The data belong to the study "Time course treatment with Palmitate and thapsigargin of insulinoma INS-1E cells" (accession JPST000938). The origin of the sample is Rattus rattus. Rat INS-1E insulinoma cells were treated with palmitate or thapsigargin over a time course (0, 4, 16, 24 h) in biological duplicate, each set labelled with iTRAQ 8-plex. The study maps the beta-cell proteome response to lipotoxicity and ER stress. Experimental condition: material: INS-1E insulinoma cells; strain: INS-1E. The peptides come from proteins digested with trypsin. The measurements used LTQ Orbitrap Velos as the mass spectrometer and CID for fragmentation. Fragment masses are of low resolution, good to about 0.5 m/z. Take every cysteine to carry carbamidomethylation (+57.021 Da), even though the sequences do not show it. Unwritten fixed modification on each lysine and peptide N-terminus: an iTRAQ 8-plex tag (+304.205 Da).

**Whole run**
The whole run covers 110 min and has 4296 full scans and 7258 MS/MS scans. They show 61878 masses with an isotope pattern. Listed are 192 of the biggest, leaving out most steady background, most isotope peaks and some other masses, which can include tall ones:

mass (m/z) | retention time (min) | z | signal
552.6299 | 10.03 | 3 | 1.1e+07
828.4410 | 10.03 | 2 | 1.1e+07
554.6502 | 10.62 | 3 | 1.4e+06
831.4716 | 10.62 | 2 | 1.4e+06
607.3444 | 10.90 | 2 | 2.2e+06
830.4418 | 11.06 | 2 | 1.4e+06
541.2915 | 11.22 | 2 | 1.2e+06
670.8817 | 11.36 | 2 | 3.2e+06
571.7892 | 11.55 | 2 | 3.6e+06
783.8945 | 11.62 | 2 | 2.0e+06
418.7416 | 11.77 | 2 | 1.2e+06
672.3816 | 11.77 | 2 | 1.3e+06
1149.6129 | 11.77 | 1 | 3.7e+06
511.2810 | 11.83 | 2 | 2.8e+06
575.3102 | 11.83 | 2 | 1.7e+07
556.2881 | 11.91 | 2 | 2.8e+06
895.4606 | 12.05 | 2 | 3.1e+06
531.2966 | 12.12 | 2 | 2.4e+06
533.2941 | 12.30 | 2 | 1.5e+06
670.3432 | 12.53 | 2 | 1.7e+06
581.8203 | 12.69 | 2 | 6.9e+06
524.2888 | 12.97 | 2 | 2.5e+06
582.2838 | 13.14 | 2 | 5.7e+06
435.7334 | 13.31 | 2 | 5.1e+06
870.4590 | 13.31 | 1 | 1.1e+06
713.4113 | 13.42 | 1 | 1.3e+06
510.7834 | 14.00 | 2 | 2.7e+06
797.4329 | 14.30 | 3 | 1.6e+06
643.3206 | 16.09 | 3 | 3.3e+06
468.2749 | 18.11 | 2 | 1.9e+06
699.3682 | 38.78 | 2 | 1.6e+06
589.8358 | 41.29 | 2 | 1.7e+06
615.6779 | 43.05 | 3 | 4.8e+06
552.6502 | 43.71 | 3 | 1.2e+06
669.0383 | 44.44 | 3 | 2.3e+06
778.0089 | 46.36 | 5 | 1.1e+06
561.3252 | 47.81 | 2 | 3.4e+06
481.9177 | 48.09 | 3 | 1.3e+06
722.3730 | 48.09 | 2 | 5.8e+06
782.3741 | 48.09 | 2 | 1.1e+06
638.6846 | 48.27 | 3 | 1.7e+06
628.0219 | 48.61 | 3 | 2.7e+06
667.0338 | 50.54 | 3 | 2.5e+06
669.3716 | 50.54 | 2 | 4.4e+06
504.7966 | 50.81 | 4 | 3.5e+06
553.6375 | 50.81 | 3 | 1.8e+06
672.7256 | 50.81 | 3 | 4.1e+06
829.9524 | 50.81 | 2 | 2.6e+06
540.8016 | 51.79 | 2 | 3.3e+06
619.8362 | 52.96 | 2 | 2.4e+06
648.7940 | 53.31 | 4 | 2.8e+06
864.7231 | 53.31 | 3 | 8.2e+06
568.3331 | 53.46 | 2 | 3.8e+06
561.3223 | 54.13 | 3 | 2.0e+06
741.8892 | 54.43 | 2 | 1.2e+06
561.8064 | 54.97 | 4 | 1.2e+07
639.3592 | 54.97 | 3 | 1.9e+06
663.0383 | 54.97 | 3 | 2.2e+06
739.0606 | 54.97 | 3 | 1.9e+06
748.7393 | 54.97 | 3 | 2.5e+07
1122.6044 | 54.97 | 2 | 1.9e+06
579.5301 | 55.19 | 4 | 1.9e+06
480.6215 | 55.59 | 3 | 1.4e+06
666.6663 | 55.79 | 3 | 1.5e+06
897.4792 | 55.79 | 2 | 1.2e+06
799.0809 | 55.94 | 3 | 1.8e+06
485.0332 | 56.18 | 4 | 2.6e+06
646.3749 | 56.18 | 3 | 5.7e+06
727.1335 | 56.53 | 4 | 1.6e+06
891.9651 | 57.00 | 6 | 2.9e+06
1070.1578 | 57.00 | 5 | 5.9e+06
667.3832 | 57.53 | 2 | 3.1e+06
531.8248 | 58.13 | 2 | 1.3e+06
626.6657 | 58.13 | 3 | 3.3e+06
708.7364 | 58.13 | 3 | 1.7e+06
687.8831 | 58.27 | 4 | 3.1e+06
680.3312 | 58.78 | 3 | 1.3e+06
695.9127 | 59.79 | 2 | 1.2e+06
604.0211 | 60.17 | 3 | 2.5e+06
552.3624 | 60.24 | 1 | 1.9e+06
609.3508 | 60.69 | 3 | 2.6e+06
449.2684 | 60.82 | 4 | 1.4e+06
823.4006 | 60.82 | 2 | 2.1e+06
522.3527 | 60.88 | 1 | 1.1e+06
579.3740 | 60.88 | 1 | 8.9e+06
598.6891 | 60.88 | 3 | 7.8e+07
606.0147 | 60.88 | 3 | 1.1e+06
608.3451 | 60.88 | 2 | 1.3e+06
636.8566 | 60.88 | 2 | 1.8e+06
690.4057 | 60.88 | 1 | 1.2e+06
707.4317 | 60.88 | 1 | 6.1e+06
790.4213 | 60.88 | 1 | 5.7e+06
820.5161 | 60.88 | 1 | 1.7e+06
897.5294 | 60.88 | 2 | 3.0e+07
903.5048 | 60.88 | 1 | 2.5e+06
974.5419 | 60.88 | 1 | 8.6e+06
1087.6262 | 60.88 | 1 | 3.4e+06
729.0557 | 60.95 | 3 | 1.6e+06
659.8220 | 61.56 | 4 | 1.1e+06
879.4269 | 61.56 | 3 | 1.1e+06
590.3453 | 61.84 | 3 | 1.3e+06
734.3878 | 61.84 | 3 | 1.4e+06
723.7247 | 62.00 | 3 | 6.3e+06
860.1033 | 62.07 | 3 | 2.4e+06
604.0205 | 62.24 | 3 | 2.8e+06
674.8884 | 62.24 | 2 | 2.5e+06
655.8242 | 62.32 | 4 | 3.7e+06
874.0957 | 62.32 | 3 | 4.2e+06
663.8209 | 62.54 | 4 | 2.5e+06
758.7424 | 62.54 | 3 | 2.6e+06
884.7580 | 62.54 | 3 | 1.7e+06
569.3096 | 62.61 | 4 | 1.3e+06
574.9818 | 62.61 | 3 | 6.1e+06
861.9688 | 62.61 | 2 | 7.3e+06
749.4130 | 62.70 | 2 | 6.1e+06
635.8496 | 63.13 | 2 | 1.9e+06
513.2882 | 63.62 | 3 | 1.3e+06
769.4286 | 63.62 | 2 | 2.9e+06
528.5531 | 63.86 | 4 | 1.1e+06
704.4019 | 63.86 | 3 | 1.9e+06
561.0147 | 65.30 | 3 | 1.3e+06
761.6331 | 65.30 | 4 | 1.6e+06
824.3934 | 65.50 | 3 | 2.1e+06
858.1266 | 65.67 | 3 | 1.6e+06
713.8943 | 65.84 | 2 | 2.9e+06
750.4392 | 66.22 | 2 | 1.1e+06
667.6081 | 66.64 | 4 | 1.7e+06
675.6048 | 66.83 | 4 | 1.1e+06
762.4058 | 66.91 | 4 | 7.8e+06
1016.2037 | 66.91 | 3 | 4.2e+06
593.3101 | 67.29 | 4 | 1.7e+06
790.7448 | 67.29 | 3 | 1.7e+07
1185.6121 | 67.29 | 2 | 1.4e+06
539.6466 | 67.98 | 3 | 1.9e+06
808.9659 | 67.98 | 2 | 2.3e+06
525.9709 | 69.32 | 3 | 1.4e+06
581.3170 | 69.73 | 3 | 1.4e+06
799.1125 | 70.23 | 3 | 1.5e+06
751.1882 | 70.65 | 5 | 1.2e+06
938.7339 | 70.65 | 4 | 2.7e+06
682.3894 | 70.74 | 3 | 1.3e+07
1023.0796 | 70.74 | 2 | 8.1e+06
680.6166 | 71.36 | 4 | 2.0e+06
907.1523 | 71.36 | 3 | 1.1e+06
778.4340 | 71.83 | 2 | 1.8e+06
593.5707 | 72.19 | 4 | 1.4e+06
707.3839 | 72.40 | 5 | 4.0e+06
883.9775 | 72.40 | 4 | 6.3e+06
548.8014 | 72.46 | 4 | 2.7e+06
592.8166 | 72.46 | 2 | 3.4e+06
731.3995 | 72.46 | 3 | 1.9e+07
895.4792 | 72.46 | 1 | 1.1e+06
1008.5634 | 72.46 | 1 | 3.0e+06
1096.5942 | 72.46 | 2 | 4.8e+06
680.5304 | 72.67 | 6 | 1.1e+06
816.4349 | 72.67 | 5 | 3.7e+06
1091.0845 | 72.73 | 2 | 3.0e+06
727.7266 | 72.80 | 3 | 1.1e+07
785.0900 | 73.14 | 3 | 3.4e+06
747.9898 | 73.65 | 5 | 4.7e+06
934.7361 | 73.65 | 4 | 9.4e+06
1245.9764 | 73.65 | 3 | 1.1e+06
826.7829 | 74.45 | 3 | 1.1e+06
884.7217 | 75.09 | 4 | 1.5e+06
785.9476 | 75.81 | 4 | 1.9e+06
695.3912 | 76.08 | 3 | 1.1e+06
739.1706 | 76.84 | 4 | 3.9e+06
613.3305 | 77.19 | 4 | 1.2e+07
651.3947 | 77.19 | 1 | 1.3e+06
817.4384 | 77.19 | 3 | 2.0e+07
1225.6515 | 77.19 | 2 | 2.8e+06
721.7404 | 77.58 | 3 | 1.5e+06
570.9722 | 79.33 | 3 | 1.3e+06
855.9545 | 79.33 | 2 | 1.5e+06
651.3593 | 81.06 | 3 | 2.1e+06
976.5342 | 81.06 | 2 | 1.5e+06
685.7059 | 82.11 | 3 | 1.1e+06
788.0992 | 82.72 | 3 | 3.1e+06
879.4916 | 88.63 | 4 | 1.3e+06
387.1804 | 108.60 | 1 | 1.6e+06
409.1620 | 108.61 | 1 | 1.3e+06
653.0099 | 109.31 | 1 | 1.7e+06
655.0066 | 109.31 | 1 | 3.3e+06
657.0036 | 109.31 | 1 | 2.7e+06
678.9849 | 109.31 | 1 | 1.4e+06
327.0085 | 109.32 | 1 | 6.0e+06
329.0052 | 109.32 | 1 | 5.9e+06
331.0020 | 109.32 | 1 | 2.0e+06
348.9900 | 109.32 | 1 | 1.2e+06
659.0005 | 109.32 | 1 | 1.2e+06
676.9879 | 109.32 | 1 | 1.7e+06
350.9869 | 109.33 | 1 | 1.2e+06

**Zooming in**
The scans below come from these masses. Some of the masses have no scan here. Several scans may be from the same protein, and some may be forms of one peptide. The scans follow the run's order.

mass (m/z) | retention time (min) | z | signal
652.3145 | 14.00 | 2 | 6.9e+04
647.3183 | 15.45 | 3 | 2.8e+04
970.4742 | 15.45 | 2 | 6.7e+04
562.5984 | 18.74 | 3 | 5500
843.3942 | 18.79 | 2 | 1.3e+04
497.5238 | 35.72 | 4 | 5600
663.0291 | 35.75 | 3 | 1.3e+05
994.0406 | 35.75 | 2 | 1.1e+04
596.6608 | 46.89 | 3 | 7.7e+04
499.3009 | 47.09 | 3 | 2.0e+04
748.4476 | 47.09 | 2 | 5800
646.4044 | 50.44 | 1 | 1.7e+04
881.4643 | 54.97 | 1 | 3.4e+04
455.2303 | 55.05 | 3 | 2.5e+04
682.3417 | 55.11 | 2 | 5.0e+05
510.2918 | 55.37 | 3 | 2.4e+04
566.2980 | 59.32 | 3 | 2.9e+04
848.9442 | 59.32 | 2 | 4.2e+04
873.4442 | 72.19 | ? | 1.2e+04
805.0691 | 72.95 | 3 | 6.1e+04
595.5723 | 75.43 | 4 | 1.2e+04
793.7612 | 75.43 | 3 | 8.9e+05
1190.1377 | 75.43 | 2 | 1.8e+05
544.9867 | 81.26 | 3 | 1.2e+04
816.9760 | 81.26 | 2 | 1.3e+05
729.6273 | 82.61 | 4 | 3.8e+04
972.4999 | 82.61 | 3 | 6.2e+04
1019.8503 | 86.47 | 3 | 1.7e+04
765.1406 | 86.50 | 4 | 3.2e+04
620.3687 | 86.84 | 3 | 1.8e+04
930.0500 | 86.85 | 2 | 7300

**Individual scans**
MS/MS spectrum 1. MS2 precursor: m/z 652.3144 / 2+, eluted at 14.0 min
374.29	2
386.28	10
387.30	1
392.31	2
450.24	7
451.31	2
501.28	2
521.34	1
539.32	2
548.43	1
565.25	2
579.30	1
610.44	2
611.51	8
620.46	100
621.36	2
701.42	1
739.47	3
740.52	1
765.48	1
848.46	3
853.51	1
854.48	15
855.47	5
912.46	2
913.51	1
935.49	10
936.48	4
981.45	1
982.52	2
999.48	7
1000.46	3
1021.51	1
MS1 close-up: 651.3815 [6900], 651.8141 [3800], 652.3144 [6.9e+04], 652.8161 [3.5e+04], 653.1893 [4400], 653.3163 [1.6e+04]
First choice: SFAEDQM[Oxidation]R, 0.99
Source protein: Spectrin repeat containing nuclear envelope protein 1 (Syne1, A0ABK0LEP2, Rattus norvegicus)
Labelled peaks:
392.31: b1
450.24: y3
451.31: y3 13C
565.25: y4
610.44: b3
739.47: b4
740.52: b4 13C
854.48: b5
855.47: b5 13C
912.46: y7
913.51: y7 13C
982.52: b6

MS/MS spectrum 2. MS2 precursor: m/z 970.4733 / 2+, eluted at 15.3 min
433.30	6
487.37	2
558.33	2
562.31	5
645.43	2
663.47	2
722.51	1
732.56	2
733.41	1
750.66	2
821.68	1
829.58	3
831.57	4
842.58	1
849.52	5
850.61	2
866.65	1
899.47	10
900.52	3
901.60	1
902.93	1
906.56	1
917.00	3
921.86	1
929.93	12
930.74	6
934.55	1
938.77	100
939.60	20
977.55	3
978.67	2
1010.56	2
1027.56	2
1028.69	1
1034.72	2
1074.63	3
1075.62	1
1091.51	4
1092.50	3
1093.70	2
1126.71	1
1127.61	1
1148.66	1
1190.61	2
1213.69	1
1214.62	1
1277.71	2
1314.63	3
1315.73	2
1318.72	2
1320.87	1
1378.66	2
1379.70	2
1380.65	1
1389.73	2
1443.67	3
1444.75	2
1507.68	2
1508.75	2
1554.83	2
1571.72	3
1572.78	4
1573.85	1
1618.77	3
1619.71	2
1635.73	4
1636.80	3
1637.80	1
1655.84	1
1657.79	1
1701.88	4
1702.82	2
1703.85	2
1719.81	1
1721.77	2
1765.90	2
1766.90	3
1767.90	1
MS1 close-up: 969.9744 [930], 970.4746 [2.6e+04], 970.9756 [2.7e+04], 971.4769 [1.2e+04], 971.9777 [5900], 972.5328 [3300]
First choice: QETSVQGGGGLAM[Oxidation]NDR, 0.90
Source protein: Inner nuclear membrane protein Man1 (Lemd3, A0A8I6GK62, Rattus norvegicus)
Labelled peaks:
433.30: b1
562.31: b2
663.47: b3
849.52: b5
850.61: b5 13C
977.55: b6
978.67: b6 13C
1277.71: y13
1318.72: b11
1378.66: y14
1379.70: y14 13C
1389.73: b12
1507.68: y15
1765.90: b15
1766.90: b15 13C

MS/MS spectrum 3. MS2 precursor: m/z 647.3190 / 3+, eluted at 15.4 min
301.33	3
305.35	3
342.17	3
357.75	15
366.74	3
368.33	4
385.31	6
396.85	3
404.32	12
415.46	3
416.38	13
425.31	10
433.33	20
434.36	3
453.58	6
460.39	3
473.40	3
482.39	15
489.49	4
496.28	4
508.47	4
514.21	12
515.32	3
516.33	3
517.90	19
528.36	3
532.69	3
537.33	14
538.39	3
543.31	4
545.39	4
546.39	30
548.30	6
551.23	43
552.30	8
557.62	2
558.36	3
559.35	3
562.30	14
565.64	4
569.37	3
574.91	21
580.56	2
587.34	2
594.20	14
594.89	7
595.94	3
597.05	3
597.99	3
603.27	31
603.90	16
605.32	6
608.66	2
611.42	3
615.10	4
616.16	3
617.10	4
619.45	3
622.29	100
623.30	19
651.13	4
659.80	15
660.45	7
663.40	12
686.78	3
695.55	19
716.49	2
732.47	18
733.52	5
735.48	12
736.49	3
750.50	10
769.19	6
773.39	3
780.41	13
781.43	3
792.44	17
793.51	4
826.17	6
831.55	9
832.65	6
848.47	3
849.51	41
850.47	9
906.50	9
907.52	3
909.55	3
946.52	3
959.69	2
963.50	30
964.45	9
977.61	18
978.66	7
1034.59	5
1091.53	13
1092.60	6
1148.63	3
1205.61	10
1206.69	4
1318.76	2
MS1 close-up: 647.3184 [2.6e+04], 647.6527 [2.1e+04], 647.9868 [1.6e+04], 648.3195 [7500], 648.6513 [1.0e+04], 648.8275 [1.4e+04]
The same neutral mass as scan 2, at another charge and at about the same time. The peaks in common include that scan's b1, b2, b3, b6 and b11.
First choice: QETSVQGGGGLAM[Oxidation]NDR, 0.99
Source protein: Inner nuclear membrane protein Man1 (Lemd3, A0A8I6GK62, Rattus norvegicus)
Labelled peaks:
404.32: y3
425.31: y8++ or b5++
433.33: b1
434.36: b1 13C
482.39: y10++
517.90: b7++
537.33: b8-H2O++ or y11-H2O++
546.39: y11++ or b8++
551.23: y4
552.30: y4 13C
562.30: b2
574.91: b9++
603.27: b10++
605.32: y5-NH3
622.29: y5
623.30: y5 13C
659.80: b11++
663.40: b3
695.55: b12++
732.47: b4-H2O
733.52: b4-H2O 13C
735.48: y6
736.49: y6 13C
750.50: b4
792.44: y7
793.51: y7 13C
831.55: b5-H2O
832.65: b5-H2O 13C
849.51: b5 or y8
906.50: y9
907.52: y9 13C
963.50: y10
964.45: y10 13C
977.61: b6
978.66: b6 13C
1034.59: b7
1091.53: y11 or b8
1148.63: b9
1205.61: b10
1206.69: b10 13C
1318.76: b11

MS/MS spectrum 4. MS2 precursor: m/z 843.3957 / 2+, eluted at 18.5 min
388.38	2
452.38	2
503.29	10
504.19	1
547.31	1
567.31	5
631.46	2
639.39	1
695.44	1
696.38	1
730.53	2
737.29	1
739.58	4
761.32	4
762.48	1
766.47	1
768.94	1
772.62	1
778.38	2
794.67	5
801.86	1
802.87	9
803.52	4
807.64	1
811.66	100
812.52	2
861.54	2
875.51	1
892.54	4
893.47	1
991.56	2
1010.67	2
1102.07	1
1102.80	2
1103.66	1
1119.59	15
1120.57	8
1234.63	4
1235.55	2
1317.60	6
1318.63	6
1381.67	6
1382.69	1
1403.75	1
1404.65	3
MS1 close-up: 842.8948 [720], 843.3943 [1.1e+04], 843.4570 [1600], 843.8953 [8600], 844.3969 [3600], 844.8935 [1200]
First choice: M[Oxidation]DQVNW[Dioxidation]QQER, 0.85; alternatively anything else, 0.15
Source protein: HBS1-like protein (Hbs1l, Q6AXM7, Rattus norvegicus)
Labelled peaks:
567.31: b2
761.32: y5-NH3
762.48: y5-NH3 13C
778.38: y5
794.67: b4
892.54: y6
893.47: y6 13C
1119.59: y8
1120.57: y8 13C
1234.63: y9
1235.55: y9 13C

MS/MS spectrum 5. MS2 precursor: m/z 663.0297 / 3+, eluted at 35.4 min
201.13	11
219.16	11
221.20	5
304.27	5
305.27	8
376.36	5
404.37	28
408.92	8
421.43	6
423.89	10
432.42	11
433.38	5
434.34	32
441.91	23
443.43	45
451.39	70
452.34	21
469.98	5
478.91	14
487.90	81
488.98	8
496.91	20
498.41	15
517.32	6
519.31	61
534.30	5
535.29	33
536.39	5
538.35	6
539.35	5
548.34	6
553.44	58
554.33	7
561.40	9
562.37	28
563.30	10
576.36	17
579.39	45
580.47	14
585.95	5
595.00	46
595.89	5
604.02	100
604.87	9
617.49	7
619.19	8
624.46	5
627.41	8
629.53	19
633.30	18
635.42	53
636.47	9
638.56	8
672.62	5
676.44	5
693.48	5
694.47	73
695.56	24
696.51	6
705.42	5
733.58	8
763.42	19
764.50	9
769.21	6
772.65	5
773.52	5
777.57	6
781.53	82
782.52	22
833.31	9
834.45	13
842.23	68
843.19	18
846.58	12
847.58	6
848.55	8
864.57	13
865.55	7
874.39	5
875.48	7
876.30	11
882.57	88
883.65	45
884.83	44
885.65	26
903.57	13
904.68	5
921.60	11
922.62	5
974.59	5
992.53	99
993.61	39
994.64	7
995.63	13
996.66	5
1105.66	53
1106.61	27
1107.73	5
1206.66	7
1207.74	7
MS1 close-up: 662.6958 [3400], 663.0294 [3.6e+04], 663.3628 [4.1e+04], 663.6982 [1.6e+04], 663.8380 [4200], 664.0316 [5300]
First choice: ETPTTSAITSDQK, 0.99
Source protein: Protein FAM234B (Fam234b, D3ZWJ9, Rattus norvegicus)
Labelled peaks:
434.34: b1
441.91: y5++
451.39: y1
452.34: y1 13C
487.90: b7-H2O++
496.91: b7++
498.41: y6++
517.32: b2-H2O
535.29: b2
536.39: b2 13C
553.44: b8++
561.40: y2-H2O
562.37: y2-NH3
563.30: y2-NH3 13C
579.39: y2
580.47: y2 13C
595.00: b9-H2O++
604.02: b9++
676.44: y3-H2O
694.47: y3
695.56: y3 13C
733.58: b4
763.42: y4-H2O
777.57: y12++
781.53: y4
782.52: y4 13C
834.45: b5
864.57: y5-H2O
882.57: y5
883.65: y5 13C
903.57: b6-H2O
904.68: b6-H2O 13C
921.60: b6
922.62: b6 13C
974.59: b7-H2O
992.53: b7
993.61: b7 13C
995.63: y6
996.66: y6 13C
1105.66: b8
1106.61: b8 13C
1206.66: b9
1207.74: b9 13C

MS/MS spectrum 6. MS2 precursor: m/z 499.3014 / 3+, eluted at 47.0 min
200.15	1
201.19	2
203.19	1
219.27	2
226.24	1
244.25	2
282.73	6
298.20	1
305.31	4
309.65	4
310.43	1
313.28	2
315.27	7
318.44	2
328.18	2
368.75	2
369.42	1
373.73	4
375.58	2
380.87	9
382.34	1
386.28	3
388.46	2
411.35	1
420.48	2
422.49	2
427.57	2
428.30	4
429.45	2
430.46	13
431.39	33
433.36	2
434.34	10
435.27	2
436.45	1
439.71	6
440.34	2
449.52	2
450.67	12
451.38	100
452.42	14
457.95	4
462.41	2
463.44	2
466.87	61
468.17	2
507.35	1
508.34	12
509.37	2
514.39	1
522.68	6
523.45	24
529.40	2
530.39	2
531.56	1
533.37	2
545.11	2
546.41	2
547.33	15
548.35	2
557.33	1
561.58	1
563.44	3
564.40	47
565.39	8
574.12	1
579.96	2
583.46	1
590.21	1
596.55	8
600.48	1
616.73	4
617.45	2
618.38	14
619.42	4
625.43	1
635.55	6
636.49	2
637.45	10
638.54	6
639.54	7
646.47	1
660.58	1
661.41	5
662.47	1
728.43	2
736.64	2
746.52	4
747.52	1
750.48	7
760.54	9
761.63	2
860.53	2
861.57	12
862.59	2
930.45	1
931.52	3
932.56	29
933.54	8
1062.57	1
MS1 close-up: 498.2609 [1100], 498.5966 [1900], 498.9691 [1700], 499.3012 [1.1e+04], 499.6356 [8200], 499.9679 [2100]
First choice: EIAQDALK, 0.99
Source protein: Transcription initiation factor TFIID subunit 6 (Taf6, Q63801, Rattus norvegicus)
Labelled peaks:
282.73: y2++
373.73: b4++
431.39: b5++
433.36: y1-H2O
434.34: b1 or y1-NH3
439.71: y5++
451.38: y1
452.42: y1 13C
466.87: b6++
523.45: b7++
546.41: y2-H2O
547.33: b2
548.35: b2 13C
564.40: y2
565.39: y2 13C
617.45: y3-H2O
618.38: b3
619.42: b3 13C
635.55: y3
636.49: y3 13C
746.52: b4
747.52: b4 13C
750.48: y4
861.57: b5 or y5-NH3
932.56: b6
933.54: b6 13C

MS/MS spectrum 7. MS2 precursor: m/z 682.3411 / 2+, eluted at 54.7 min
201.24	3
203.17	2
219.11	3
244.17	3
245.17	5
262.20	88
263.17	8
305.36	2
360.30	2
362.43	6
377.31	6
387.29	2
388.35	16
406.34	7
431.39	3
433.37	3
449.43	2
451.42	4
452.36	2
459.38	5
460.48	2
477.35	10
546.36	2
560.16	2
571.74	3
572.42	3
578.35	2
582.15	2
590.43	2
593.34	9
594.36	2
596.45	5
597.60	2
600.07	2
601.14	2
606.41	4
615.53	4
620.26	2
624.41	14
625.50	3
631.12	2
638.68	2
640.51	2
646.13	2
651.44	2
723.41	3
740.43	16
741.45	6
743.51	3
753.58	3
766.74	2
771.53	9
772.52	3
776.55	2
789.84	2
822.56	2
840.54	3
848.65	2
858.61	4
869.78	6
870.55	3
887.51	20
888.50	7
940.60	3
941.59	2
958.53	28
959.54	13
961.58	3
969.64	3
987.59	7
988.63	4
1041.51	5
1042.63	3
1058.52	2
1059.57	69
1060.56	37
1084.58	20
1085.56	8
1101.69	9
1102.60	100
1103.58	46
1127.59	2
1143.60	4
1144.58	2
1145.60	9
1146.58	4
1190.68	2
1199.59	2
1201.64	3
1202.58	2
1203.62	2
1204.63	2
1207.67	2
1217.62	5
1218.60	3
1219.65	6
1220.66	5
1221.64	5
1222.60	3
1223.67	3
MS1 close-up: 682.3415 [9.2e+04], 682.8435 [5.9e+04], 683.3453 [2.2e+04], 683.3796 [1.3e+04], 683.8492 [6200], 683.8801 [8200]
First choice: TAFFSEDSR, 0.99
Source protein: Cadherin-1 (Cdh1, Q9R0T4, Rattus norvegicus)
Labelled peaks:
244.17: y2-H2O
262.20: y2
360.30: y3-NH3
377.31: y3
406.34: b1
459.38: b2-H2O
460.48: b2-H2O 13C
477.35: b2
593.34: y5
594.36: y5 13C
596.45: a3
606.41: b3-H2O
624.41: b3
625.50: b3 13C
723.41: y6-NH3
740.43: y6
741.45: y6 13C
743.51: a4
753.58: b4-H2O
771.53: b4
772.52: b4 13C
840.54: b5-H2O
858.61: b5
887.51: y7
888.50: y7 13C
958.53: y8
959.54: y8 13C
969.64: b6-H2O
987.59: b6
988.63: b6 13C
1084.58: b7-H2O
1085.56: b7-H2O 13C
1102.60: b7
1103.58: b7 13C

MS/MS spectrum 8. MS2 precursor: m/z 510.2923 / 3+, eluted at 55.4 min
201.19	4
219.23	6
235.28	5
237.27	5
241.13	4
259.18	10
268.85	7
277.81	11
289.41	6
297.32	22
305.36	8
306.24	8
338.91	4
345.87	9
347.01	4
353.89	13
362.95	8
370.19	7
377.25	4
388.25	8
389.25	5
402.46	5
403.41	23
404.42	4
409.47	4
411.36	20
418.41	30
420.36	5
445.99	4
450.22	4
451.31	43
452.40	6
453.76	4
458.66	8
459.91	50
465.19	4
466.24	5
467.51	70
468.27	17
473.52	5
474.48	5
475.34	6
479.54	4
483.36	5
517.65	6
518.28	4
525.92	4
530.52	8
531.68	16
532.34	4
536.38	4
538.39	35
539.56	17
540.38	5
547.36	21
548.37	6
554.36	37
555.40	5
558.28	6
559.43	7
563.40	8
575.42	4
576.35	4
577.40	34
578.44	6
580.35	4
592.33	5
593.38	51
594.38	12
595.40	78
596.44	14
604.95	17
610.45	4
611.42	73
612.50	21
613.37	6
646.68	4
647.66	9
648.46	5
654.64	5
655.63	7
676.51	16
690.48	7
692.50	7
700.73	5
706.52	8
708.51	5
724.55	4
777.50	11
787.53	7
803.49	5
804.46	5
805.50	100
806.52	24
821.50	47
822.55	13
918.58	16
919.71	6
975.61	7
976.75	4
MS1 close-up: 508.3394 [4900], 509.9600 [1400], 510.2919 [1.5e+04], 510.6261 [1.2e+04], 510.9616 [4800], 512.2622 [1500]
First choice: M[Oxidation]AALEVYVRR isolated at M+1, 0.70; alternatively anything else, 0.30
Source protein: Acetyl-CoA carboxylase 1 (Acaca, P11497, Rattus norvegicus), if the peptide is right
Labelled peaks:
297.32: y4++
411.36: y6++
593.38: y4
692.50: y5
821.50: y6
822.55: y6 13C

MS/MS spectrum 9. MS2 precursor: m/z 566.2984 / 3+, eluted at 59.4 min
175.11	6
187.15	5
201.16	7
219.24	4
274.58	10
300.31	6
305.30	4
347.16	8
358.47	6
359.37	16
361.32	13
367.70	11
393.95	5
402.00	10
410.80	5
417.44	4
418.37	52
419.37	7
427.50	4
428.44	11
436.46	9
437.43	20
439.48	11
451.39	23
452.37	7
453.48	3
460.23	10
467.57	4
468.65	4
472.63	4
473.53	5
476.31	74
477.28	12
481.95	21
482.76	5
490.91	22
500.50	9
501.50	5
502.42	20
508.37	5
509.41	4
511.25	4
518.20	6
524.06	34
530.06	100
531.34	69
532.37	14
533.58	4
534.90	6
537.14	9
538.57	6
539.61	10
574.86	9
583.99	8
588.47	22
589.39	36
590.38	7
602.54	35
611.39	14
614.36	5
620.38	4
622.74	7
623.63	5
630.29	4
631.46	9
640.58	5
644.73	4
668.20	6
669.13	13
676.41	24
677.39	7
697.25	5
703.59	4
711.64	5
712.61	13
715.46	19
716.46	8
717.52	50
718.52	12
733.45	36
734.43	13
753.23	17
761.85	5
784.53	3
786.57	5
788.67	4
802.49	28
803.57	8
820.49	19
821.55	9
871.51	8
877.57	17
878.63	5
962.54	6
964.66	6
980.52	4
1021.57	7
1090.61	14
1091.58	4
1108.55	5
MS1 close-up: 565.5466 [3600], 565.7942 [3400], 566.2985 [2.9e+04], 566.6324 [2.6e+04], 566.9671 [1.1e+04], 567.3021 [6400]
First choice: LLGECSGSIDSVR, 0.99
Source protein: Spectrin repeat containing nuclear envelope protein 1 (Syne1, A0ABK0LEP2, Rattus norvegicus)
Labelled peaks:
175.11: y1
361.32: y3
410.80: y8++
418.37: b1
419.37: b1 13C
439.48: b5++
476.31: y4
477.28: y4 13C
481.95: y9-H2O++
490.91: y9++
502.42: b7-H2O++
531.34: b2
532.37: b2 13C
574.86: y11-H2O++
583.99: y11++
588.47: b3
589.39: y5
590.38: y5 13C
602.54: b9-H2O++
611.39: b9++
631.46: y12-H2O++
669.13: b10++
676.41: y6
677.39: y6 13C
712.61: b11++
715.46: y7-H2O
717.52: b4
718.52: b4 13C
733.45: y7
734.43: y7 13C
802.49: y8-H2O
803.57: y8-H2O 13C
820.49: y8
821.55: y8 13C
877.57: b5
878.63: b5 13C
962.54: y9-H2O
964.66: b6
980.52: y9
1021.57: b7
1090.61: b8-H2O
1108.55: b8

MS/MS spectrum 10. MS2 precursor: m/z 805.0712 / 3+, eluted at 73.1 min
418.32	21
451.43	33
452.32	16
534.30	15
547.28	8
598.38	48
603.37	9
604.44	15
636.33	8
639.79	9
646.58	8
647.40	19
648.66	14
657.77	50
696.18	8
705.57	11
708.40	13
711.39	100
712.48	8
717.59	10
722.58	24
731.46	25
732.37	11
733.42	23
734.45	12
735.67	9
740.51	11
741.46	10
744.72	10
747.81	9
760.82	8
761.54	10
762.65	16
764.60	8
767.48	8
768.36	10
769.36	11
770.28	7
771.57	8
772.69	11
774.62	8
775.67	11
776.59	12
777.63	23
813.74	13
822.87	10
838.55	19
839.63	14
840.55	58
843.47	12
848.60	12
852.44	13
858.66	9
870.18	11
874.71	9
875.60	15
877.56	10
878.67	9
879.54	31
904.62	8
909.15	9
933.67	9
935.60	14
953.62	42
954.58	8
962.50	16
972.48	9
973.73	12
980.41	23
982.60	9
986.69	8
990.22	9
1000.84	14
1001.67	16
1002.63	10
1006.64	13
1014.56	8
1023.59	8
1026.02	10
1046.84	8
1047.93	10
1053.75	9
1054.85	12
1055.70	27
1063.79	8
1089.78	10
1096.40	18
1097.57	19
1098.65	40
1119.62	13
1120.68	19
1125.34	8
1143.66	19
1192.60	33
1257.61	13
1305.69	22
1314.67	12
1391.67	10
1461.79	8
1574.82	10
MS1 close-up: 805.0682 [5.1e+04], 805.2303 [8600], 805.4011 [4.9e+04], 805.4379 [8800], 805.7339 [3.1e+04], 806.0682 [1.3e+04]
First choice: unidentified

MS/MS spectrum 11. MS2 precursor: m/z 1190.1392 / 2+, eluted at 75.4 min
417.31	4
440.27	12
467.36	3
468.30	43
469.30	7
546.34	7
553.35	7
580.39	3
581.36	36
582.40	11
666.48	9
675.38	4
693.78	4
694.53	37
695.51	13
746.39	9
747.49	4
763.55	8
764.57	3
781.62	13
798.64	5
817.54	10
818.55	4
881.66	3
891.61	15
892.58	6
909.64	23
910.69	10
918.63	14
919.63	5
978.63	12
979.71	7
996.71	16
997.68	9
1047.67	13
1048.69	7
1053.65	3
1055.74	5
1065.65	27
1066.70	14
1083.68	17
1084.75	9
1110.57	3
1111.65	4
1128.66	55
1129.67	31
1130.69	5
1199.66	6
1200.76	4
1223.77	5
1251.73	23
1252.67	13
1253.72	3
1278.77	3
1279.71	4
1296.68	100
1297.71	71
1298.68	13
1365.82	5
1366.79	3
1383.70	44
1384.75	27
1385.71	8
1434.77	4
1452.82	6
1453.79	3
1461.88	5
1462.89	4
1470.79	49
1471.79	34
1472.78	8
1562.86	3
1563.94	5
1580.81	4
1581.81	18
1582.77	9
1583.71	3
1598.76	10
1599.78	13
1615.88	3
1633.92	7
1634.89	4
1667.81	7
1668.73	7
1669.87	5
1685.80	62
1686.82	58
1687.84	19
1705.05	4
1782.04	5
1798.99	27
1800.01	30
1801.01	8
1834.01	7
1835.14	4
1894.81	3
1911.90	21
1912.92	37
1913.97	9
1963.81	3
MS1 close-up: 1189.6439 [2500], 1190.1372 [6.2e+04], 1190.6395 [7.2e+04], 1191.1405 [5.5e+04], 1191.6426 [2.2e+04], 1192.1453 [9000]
First choice: YLLSQSSPAPLTAAEEELR, 0.99
Source protein: Twinfilin-1 (Twf1, Q5RJR2, Rattus norvegicus)
Labelled peaks:
417.31: y3
440.27: a1
468.30: b1
469.30: b1 13C
546.34: y4
553.35: a2
581.36: b2
582.40: b2 13C
666.48: a3
675.38: y5
694.53: b3
695.51: b3 13C
746.39: y6
747.49: y6 13C
763.55: b4-H2O
764.57: b4-H2O 13C
781.62: b4
817.54: y7
818.55: y7 13C
881.66: a5
891.61: b5-H2O
909.64: b5
910.69: b5 13C
918.63: y8
919.63: y8 13C
978.63: b6-H2O
996.71: b6
997.68: b6 13C
1055.74: a7
1065.65: b7-H2O
1083.68: b7
1084.75: b7 13C
1110.57: y10-H2O
1111.65: y10-NH3
1128.66: y10
1129.67: y10 13C
1199.66: y11
1200.76: y11 13C
1223.77: a9
1251.73: b9
1252.67: b9 13C
1278.77: y12-H2O
1279.71: y12-NH3
1296.68: y12
1297.71: y12 13C
1365.82: y13-H2O
1383.70: y13
1384.75: y13 13C
1452.82: y14-H2O
1461.88: b11
1462.89: b11 13C
1470.79: y14
1471.79: y14 13C
1562.86: b12
1580.81: y15-H2O
1581.81: y15-NH3
1582.77: y15-NH3 13C
1598.76: y15
1615.88: b13-H2O
1633.92: b13
1634.89: b13 13C
1667.81: y16-H2O
1668.73: y16-H2O 13C
1685.80: y16
1686.82: y16 13C
1705.05: b14
1798.99: y17
1800.01: y17 13C
1834.01: b15
1835.14: b15 13C
1911.90: y18

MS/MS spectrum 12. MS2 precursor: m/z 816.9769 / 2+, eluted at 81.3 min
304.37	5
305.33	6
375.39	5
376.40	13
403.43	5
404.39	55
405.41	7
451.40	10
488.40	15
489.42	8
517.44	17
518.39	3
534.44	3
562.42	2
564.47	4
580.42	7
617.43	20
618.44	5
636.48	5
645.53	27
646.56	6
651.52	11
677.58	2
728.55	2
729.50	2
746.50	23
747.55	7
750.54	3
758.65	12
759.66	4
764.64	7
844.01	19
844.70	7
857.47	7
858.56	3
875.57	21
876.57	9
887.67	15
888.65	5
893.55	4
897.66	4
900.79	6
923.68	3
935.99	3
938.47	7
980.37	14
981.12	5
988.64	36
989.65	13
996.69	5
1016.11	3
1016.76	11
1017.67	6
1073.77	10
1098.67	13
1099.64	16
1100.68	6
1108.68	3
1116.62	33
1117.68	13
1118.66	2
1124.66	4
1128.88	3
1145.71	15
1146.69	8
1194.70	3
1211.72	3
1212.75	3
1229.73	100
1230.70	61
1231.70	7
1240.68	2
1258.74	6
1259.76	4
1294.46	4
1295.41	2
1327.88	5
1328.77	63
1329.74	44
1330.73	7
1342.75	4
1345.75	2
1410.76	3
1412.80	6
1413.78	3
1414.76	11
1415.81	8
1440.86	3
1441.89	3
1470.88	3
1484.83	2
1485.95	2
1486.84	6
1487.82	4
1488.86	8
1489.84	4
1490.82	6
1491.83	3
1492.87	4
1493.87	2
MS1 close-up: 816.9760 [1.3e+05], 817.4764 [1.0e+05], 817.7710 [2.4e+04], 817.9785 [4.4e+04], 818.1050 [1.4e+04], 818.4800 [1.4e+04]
First choice: VLQLEEELSLR, 0.99
Source protein: CAP-GLY domain containing linker protein 2 (Clip2, G3V949, Rattus norvegicus)
Labelled peaks:
375.39: y3
376.40: a1
404.39: b1
405.41: b1 13C
488.40: y4
517.44: b2
518.39: b2 13C
617.43: y5
618.44: y5 13C
645.53: b3
646.56: b3 13C
728.55: y6-H2O
746.50: y6
747.55: y6 13C
758.65: b4
759.66: b4 13C
857.47: y7-H2O
875.57: y7
876.57: y7 13C
887.67: b5
888.65: b5 13C
988.64: y8
989.65: y8 13C
1016.76: b6
1017.67: b6 13C
1098.67: y9-H2O
1099.64: y9-NH3
1100.68: y9-NH3 13C
1116.62: y9
1117.68: y9 13C
1145.71: b7
1146.69: b7 13C
1211.72: y10-H2O
1229.73: y10
1230.70: y10 13C
1258.74: b8
1259.76: b8 13C
1327.88: b9-H2O
1328.77: b9-NH3
1329.74: b9-NH3 13C
1440.86: b10-H2O
1441.89: b10-NH3

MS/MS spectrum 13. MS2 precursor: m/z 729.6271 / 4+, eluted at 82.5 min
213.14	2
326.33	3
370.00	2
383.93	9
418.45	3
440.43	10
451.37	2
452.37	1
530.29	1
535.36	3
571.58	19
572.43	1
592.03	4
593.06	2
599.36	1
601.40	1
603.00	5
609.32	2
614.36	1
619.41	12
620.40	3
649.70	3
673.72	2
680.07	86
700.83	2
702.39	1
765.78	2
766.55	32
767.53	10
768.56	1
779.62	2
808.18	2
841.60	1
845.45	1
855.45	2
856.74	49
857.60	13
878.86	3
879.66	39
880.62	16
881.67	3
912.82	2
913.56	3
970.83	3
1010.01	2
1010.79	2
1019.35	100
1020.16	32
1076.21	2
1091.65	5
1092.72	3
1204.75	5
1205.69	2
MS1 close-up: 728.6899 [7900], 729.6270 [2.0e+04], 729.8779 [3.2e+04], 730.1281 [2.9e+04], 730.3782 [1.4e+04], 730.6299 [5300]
First choice: LSNFLPDLPGM[Oxidation]IDLPGSHDNSSLR, 0.99
Source protein: Mediator of RNA polymerase II transcription subunit 19 (Med19, D3ZAP1, Rattus norvegicus)
Labelled peaks:
383.93: b4++
418.45: b1
440.43: b5++
535.36: y10++
571.58: y16+++
592.03: y11++
609.32: y17+++
619.41: b3
620.40: b3 13C
649.70: y12++
680.07: y19+++ or b10++
766.55: b4
767.53: b4 13C
808.18: y15++
856.74: y16++
879.66: b5
880.62: b5 13C
970.83: y18++
1019.35: y19++
1091.65: b7
1092.72: b7 13C
1204.75: b8
1205.69: b8 13C

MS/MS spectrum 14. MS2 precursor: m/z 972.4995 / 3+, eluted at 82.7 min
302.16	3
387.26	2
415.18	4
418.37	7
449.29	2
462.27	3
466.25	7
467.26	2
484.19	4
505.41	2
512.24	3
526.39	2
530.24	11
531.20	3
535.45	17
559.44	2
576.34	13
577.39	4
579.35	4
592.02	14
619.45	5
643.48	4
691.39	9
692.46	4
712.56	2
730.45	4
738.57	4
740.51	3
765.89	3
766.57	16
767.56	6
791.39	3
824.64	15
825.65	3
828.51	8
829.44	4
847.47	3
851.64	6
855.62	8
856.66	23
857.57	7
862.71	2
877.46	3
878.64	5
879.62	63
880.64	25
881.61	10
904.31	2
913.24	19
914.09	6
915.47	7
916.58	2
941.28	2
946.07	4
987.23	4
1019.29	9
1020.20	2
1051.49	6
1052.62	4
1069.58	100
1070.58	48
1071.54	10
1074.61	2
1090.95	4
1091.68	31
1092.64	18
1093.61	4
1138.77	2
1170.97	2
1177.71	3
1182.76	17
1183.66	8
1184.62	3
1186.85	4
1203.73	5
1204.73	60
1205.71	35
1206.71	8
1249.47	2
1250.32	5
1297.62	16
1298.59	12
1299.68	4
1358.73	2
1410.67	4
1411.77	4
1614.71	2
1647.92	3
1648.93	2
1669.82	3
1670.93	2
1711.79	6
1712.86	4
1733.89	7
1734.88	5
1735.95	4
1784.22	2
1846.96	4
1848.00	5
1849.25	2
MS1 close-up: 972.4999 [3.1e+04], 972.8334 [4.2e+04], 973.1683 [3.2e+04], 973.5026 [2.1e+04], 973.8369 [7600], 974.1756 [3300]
The same neutral mass as scan 13, at another charge and at about the same time. The peaks in common include that scan's b4, b5, b7, b8, y10++, y11++, y16++ and y19++.
First choice: LSNFLPDLPGM[Oxidation]IDLPGSHDNSSLR, 0.99
Source protein: Mediator of RNA polymerase II transcription subunit 19 (Med19, D3ZAP1, Rattus norvegicus)
Labelled peaks:
418.37: b1
462.27: y4
505.41: b2
535.45: y10++
576.34: y5
577.39: y5 13C
592.02: y11++
619.45: b3
691.39: y6
692.46: y6 13C
766.57: b4
767.56: b4 13C
828.51: y7
829.44: y7 13C
851.64: a5
856.66: y16++
879.62: b5
880.64: b5 13C
913.24: y17++
915.47: y8
916.58: y8 13C
1019.29: y19++
1069.58: y10
1070.58: y10 13C
1074.61: b7-NH3
1091.68: b7
1092.64: b7 13C
1182.76: y11
1183.66: y11 13C
1204.73: b8
1205.71: b8 13C
1297.62: y12
1298.59: y12 13C
1410.67: y13
1411.77: y13 13C
1711.79: y16
1712.86: y16 13C
1733.89: b13
1734.88: b13 13C

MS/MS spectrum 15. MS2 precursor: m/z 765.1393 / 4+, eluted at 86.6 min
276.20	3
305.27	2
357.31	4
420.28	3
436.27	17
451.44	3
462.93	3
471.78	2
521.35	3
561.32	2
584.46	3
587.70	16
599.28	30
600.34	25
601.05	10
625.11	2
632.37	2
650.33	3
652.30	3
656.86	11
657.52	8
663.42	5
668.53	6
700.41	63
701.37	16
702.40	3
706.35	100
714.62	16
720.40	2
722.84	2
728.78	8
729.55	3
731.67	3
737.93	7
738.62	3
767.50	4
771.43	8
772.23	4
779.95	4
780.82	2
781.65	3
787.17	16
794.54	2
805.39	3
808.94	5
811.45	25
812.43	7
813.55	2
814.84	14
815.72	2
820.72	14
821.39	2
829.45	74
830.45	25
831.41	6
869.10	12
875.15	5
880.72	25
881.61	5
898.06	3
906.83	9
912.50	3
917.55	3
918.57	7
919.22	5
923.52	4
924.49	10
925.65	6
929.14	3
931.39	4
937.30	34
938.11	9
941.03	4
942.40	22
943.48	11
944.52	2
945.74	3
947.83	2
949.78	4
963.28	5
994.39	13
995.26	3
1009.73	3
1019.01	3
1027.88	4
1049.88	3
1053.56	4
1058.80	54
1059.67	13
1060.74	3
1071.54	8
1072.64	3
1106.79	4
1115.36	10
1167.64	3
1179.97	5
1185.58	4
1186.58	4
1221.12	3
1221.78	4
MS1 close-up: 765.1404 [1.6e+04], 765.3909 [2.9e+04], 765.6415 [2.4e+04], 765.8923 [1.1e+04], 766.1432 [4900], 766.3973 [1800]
First choice: DTFVKLDNW[Dioxidation]LNELETYCTR, 0.90
Source protein: Ras-related protein Rab-18 (Rab18, Q5EB77, Rattus norvegicus)
Labelled peaks:
276.20: y2
420.28: b1
436.27: y3
521.35: b2
599.28: y4
656.86: b6++
700.41: y5
701.37: y5 13C
714.62: b7++
767.50: b4
771.43: b8++
811.45: y6-H2O
829.45: y6
830.45: y6 13C
880.72: b9++
924.49: y7-H2O
925.65: y7-H2O 13C
937.30: b10++
942.40: y7
943.48: y7 13C
994.39: b11++
1053.56: y8-H2O
1058.80: b12++
1071.54: y8
1072.64: y8 13C
1115.36: b13++
1185.58: y9

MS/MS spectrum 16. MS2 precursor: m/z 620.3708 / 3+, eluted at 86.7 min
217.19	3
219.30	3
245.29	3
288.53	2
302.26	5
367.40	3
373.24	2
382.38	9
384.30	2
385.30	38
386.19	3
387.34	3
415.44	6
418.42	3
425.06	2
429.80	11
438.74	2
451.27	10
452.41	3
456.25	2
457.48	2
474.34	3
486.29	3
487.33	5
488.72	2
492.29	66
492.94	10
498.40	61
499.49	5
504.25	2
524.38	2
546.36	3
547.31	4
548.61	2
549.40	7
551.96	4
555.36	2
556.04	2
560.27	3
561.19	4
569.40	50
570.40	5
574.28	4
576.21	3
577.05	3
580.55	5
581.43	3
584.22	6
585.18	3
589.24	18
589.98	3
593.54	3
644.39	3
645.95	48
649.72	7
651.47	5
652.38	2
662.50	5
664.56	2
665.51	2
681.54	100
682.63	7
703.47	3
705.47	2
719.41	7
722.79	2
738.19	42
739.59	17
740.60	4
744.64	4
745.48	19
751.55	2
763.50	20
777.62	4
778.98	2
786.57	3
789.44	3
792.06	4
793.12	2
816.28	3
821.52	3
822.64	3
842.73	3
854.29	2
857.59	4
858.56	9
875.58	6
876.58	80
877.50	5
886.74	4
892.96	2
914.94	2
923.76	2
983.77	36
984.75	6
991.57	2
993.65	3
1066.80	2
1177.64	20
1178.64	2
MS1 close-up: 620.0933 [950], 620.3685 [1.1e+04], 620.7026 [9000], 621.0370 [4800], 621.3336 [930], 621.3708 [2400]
First choice: DLETLPFGIALPIR, 0.99
Source protein: Anaphase-promoting complex subunit 1 (Anapc1, A6HQ36, Rattus norvegicus)
Labelled peaks:
382.38: b4++
385.30: y3
386.19: y3 13C
492.29: y9++
498.40: y4
499.49: y4 13C
569.40: y5
570.40: y5 13C
589.24: b8++
644.39: b3-H2O
645.95: b9++
662.50: b3
665.51: y6-NH3
681.54: b10++
738.19: b11++
739.59: y7
740.60: y7 13C
745.48: b4-H2O
763.50: b4
858.56: b5-H2O
876.58: b5
877.50: b5 13C
983.77: y9
984.75: y9 13C
1177.64: b8
1178.64: b8 13C

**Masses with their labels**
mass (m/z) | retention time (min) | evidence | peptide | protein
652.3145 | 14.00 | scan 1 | SFAEDQM[Oxidation]R | Syne1
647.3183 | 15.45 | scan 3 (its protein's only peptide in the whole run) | QETSVQGGGGLAM[Oxidation]NDR | Lemd3 (rests on one peptide)
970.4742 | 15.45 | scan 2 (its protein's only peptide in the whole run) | QETSVQGGGGLAM[Oxidation]NDR | Lemd3 (rests on one peptide)
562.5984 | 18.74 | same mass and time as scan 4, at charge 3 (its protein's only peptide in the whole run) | M[Oxidation]DQVNW[Dioxidation]QQER | Hbs1l (rests on one peptide)
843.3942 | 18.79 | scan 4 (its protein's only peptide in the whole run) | M[Oxidation]DQVNW[Dioxidation]QQER | Hbs1l (rests on one peptide)
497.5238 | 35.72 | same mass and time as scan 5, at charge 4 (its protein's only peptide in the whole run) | ETPTTSAITSDQK | Fam234b (rests on one peptide)
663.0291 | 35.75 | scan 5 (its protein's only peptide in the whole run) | ETPTTSAITSDQK | Fam234b (rests on one peptide)
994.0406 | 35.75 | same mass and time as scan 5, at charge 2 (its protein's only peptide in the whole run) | ETPTTSAITSDQK | Fam234b (rests on one peptide)
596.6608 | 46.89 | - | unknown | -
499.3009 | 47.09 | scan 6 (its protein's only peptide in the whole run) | EIAQDALK | Taf6 (rests on one peptide)
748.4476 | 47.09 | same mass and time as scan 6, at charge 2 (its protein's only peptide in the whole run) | EIAQDALK | Taf6 (rests on one peptide)
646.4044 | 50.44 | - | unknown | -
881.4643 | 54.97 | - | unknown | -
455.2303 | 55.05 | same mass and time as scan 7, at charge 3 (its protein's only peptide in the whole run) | TAFFSEDSR | Cdh1 (rests on one peptide)
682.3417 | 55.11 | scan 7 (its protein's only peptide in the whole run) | TAFFSEDSR | Cdh1 (rests on one peptide)
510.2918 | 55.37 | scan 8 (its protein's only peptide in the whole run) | M[Oxidation]AALEVYVRR isolated at M+1 (uncertain) | Acaca, if the peptide is right (rests on one peptide)
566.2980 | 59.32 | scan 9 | LLGECSGSIDSVR | Syne1
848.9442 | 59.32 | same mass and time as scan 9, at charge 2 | LLGECSGSIDSVR | Syne1
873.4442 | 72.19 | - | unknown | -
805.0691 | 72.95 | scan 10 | unknown | -
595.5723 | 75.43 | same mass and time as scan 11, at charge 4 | YLLSQSSPAPLTAAEEELR | Twf1
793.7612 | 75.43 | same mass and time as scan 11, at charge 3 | YLLSQSSPAPLTAAEEELR | Twf1
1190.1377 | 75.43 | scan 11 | YLLSQSSPAPLTAAEEELR | Twf1
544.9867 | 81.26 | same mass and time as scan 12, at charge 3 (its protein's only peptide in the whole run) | VLQLEEELSLR | Clip2 (rests on one peptide)
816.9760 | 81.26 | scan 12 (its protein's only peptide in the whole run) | VLQLEEELSLR | Clip2 (rests on one peptide)
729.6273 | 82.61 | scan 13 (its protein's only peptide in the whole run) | LSNFLPDLPGM[Oxidation]IDLPGSHDNSSLR | Med19 (rests on one peptide)
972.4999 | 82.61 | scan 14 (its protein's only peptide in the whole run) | LSNFLPDLPGM[Oxidation]IDLPGSHDNSSLR | Med19 (rests on one peptide)
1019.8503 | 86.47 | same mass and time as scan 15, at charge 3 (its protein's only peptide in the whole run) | DTFVKLDNW[Dioxidation]LNELETYCTR | Rab18 (rests on one peptide)
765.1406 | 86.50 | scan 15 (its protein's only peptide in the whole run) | DTFVKLDNW[Dioxidation]LNELETYCTR | Rab18 (rests on one peptide)
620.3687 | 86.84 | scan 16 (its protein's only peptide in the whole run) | DLETLPFGIALPIR | Anapc1 (rests on one peptide)
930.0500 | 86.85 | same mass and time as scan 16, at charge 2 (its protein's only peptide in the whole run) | DLETLPFGIALPIR | Anapc1 (rests on one peptide)

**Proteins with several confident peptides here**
- Scans 1 and 9: 2 peptides of Spectrin repeat containing nuclear envelope protein 1 (Syne1, A0ABK0LEP2, Rattus norvegicus). These scans cover residues 6292-6299 and 8400-8412 of its 8820 residues.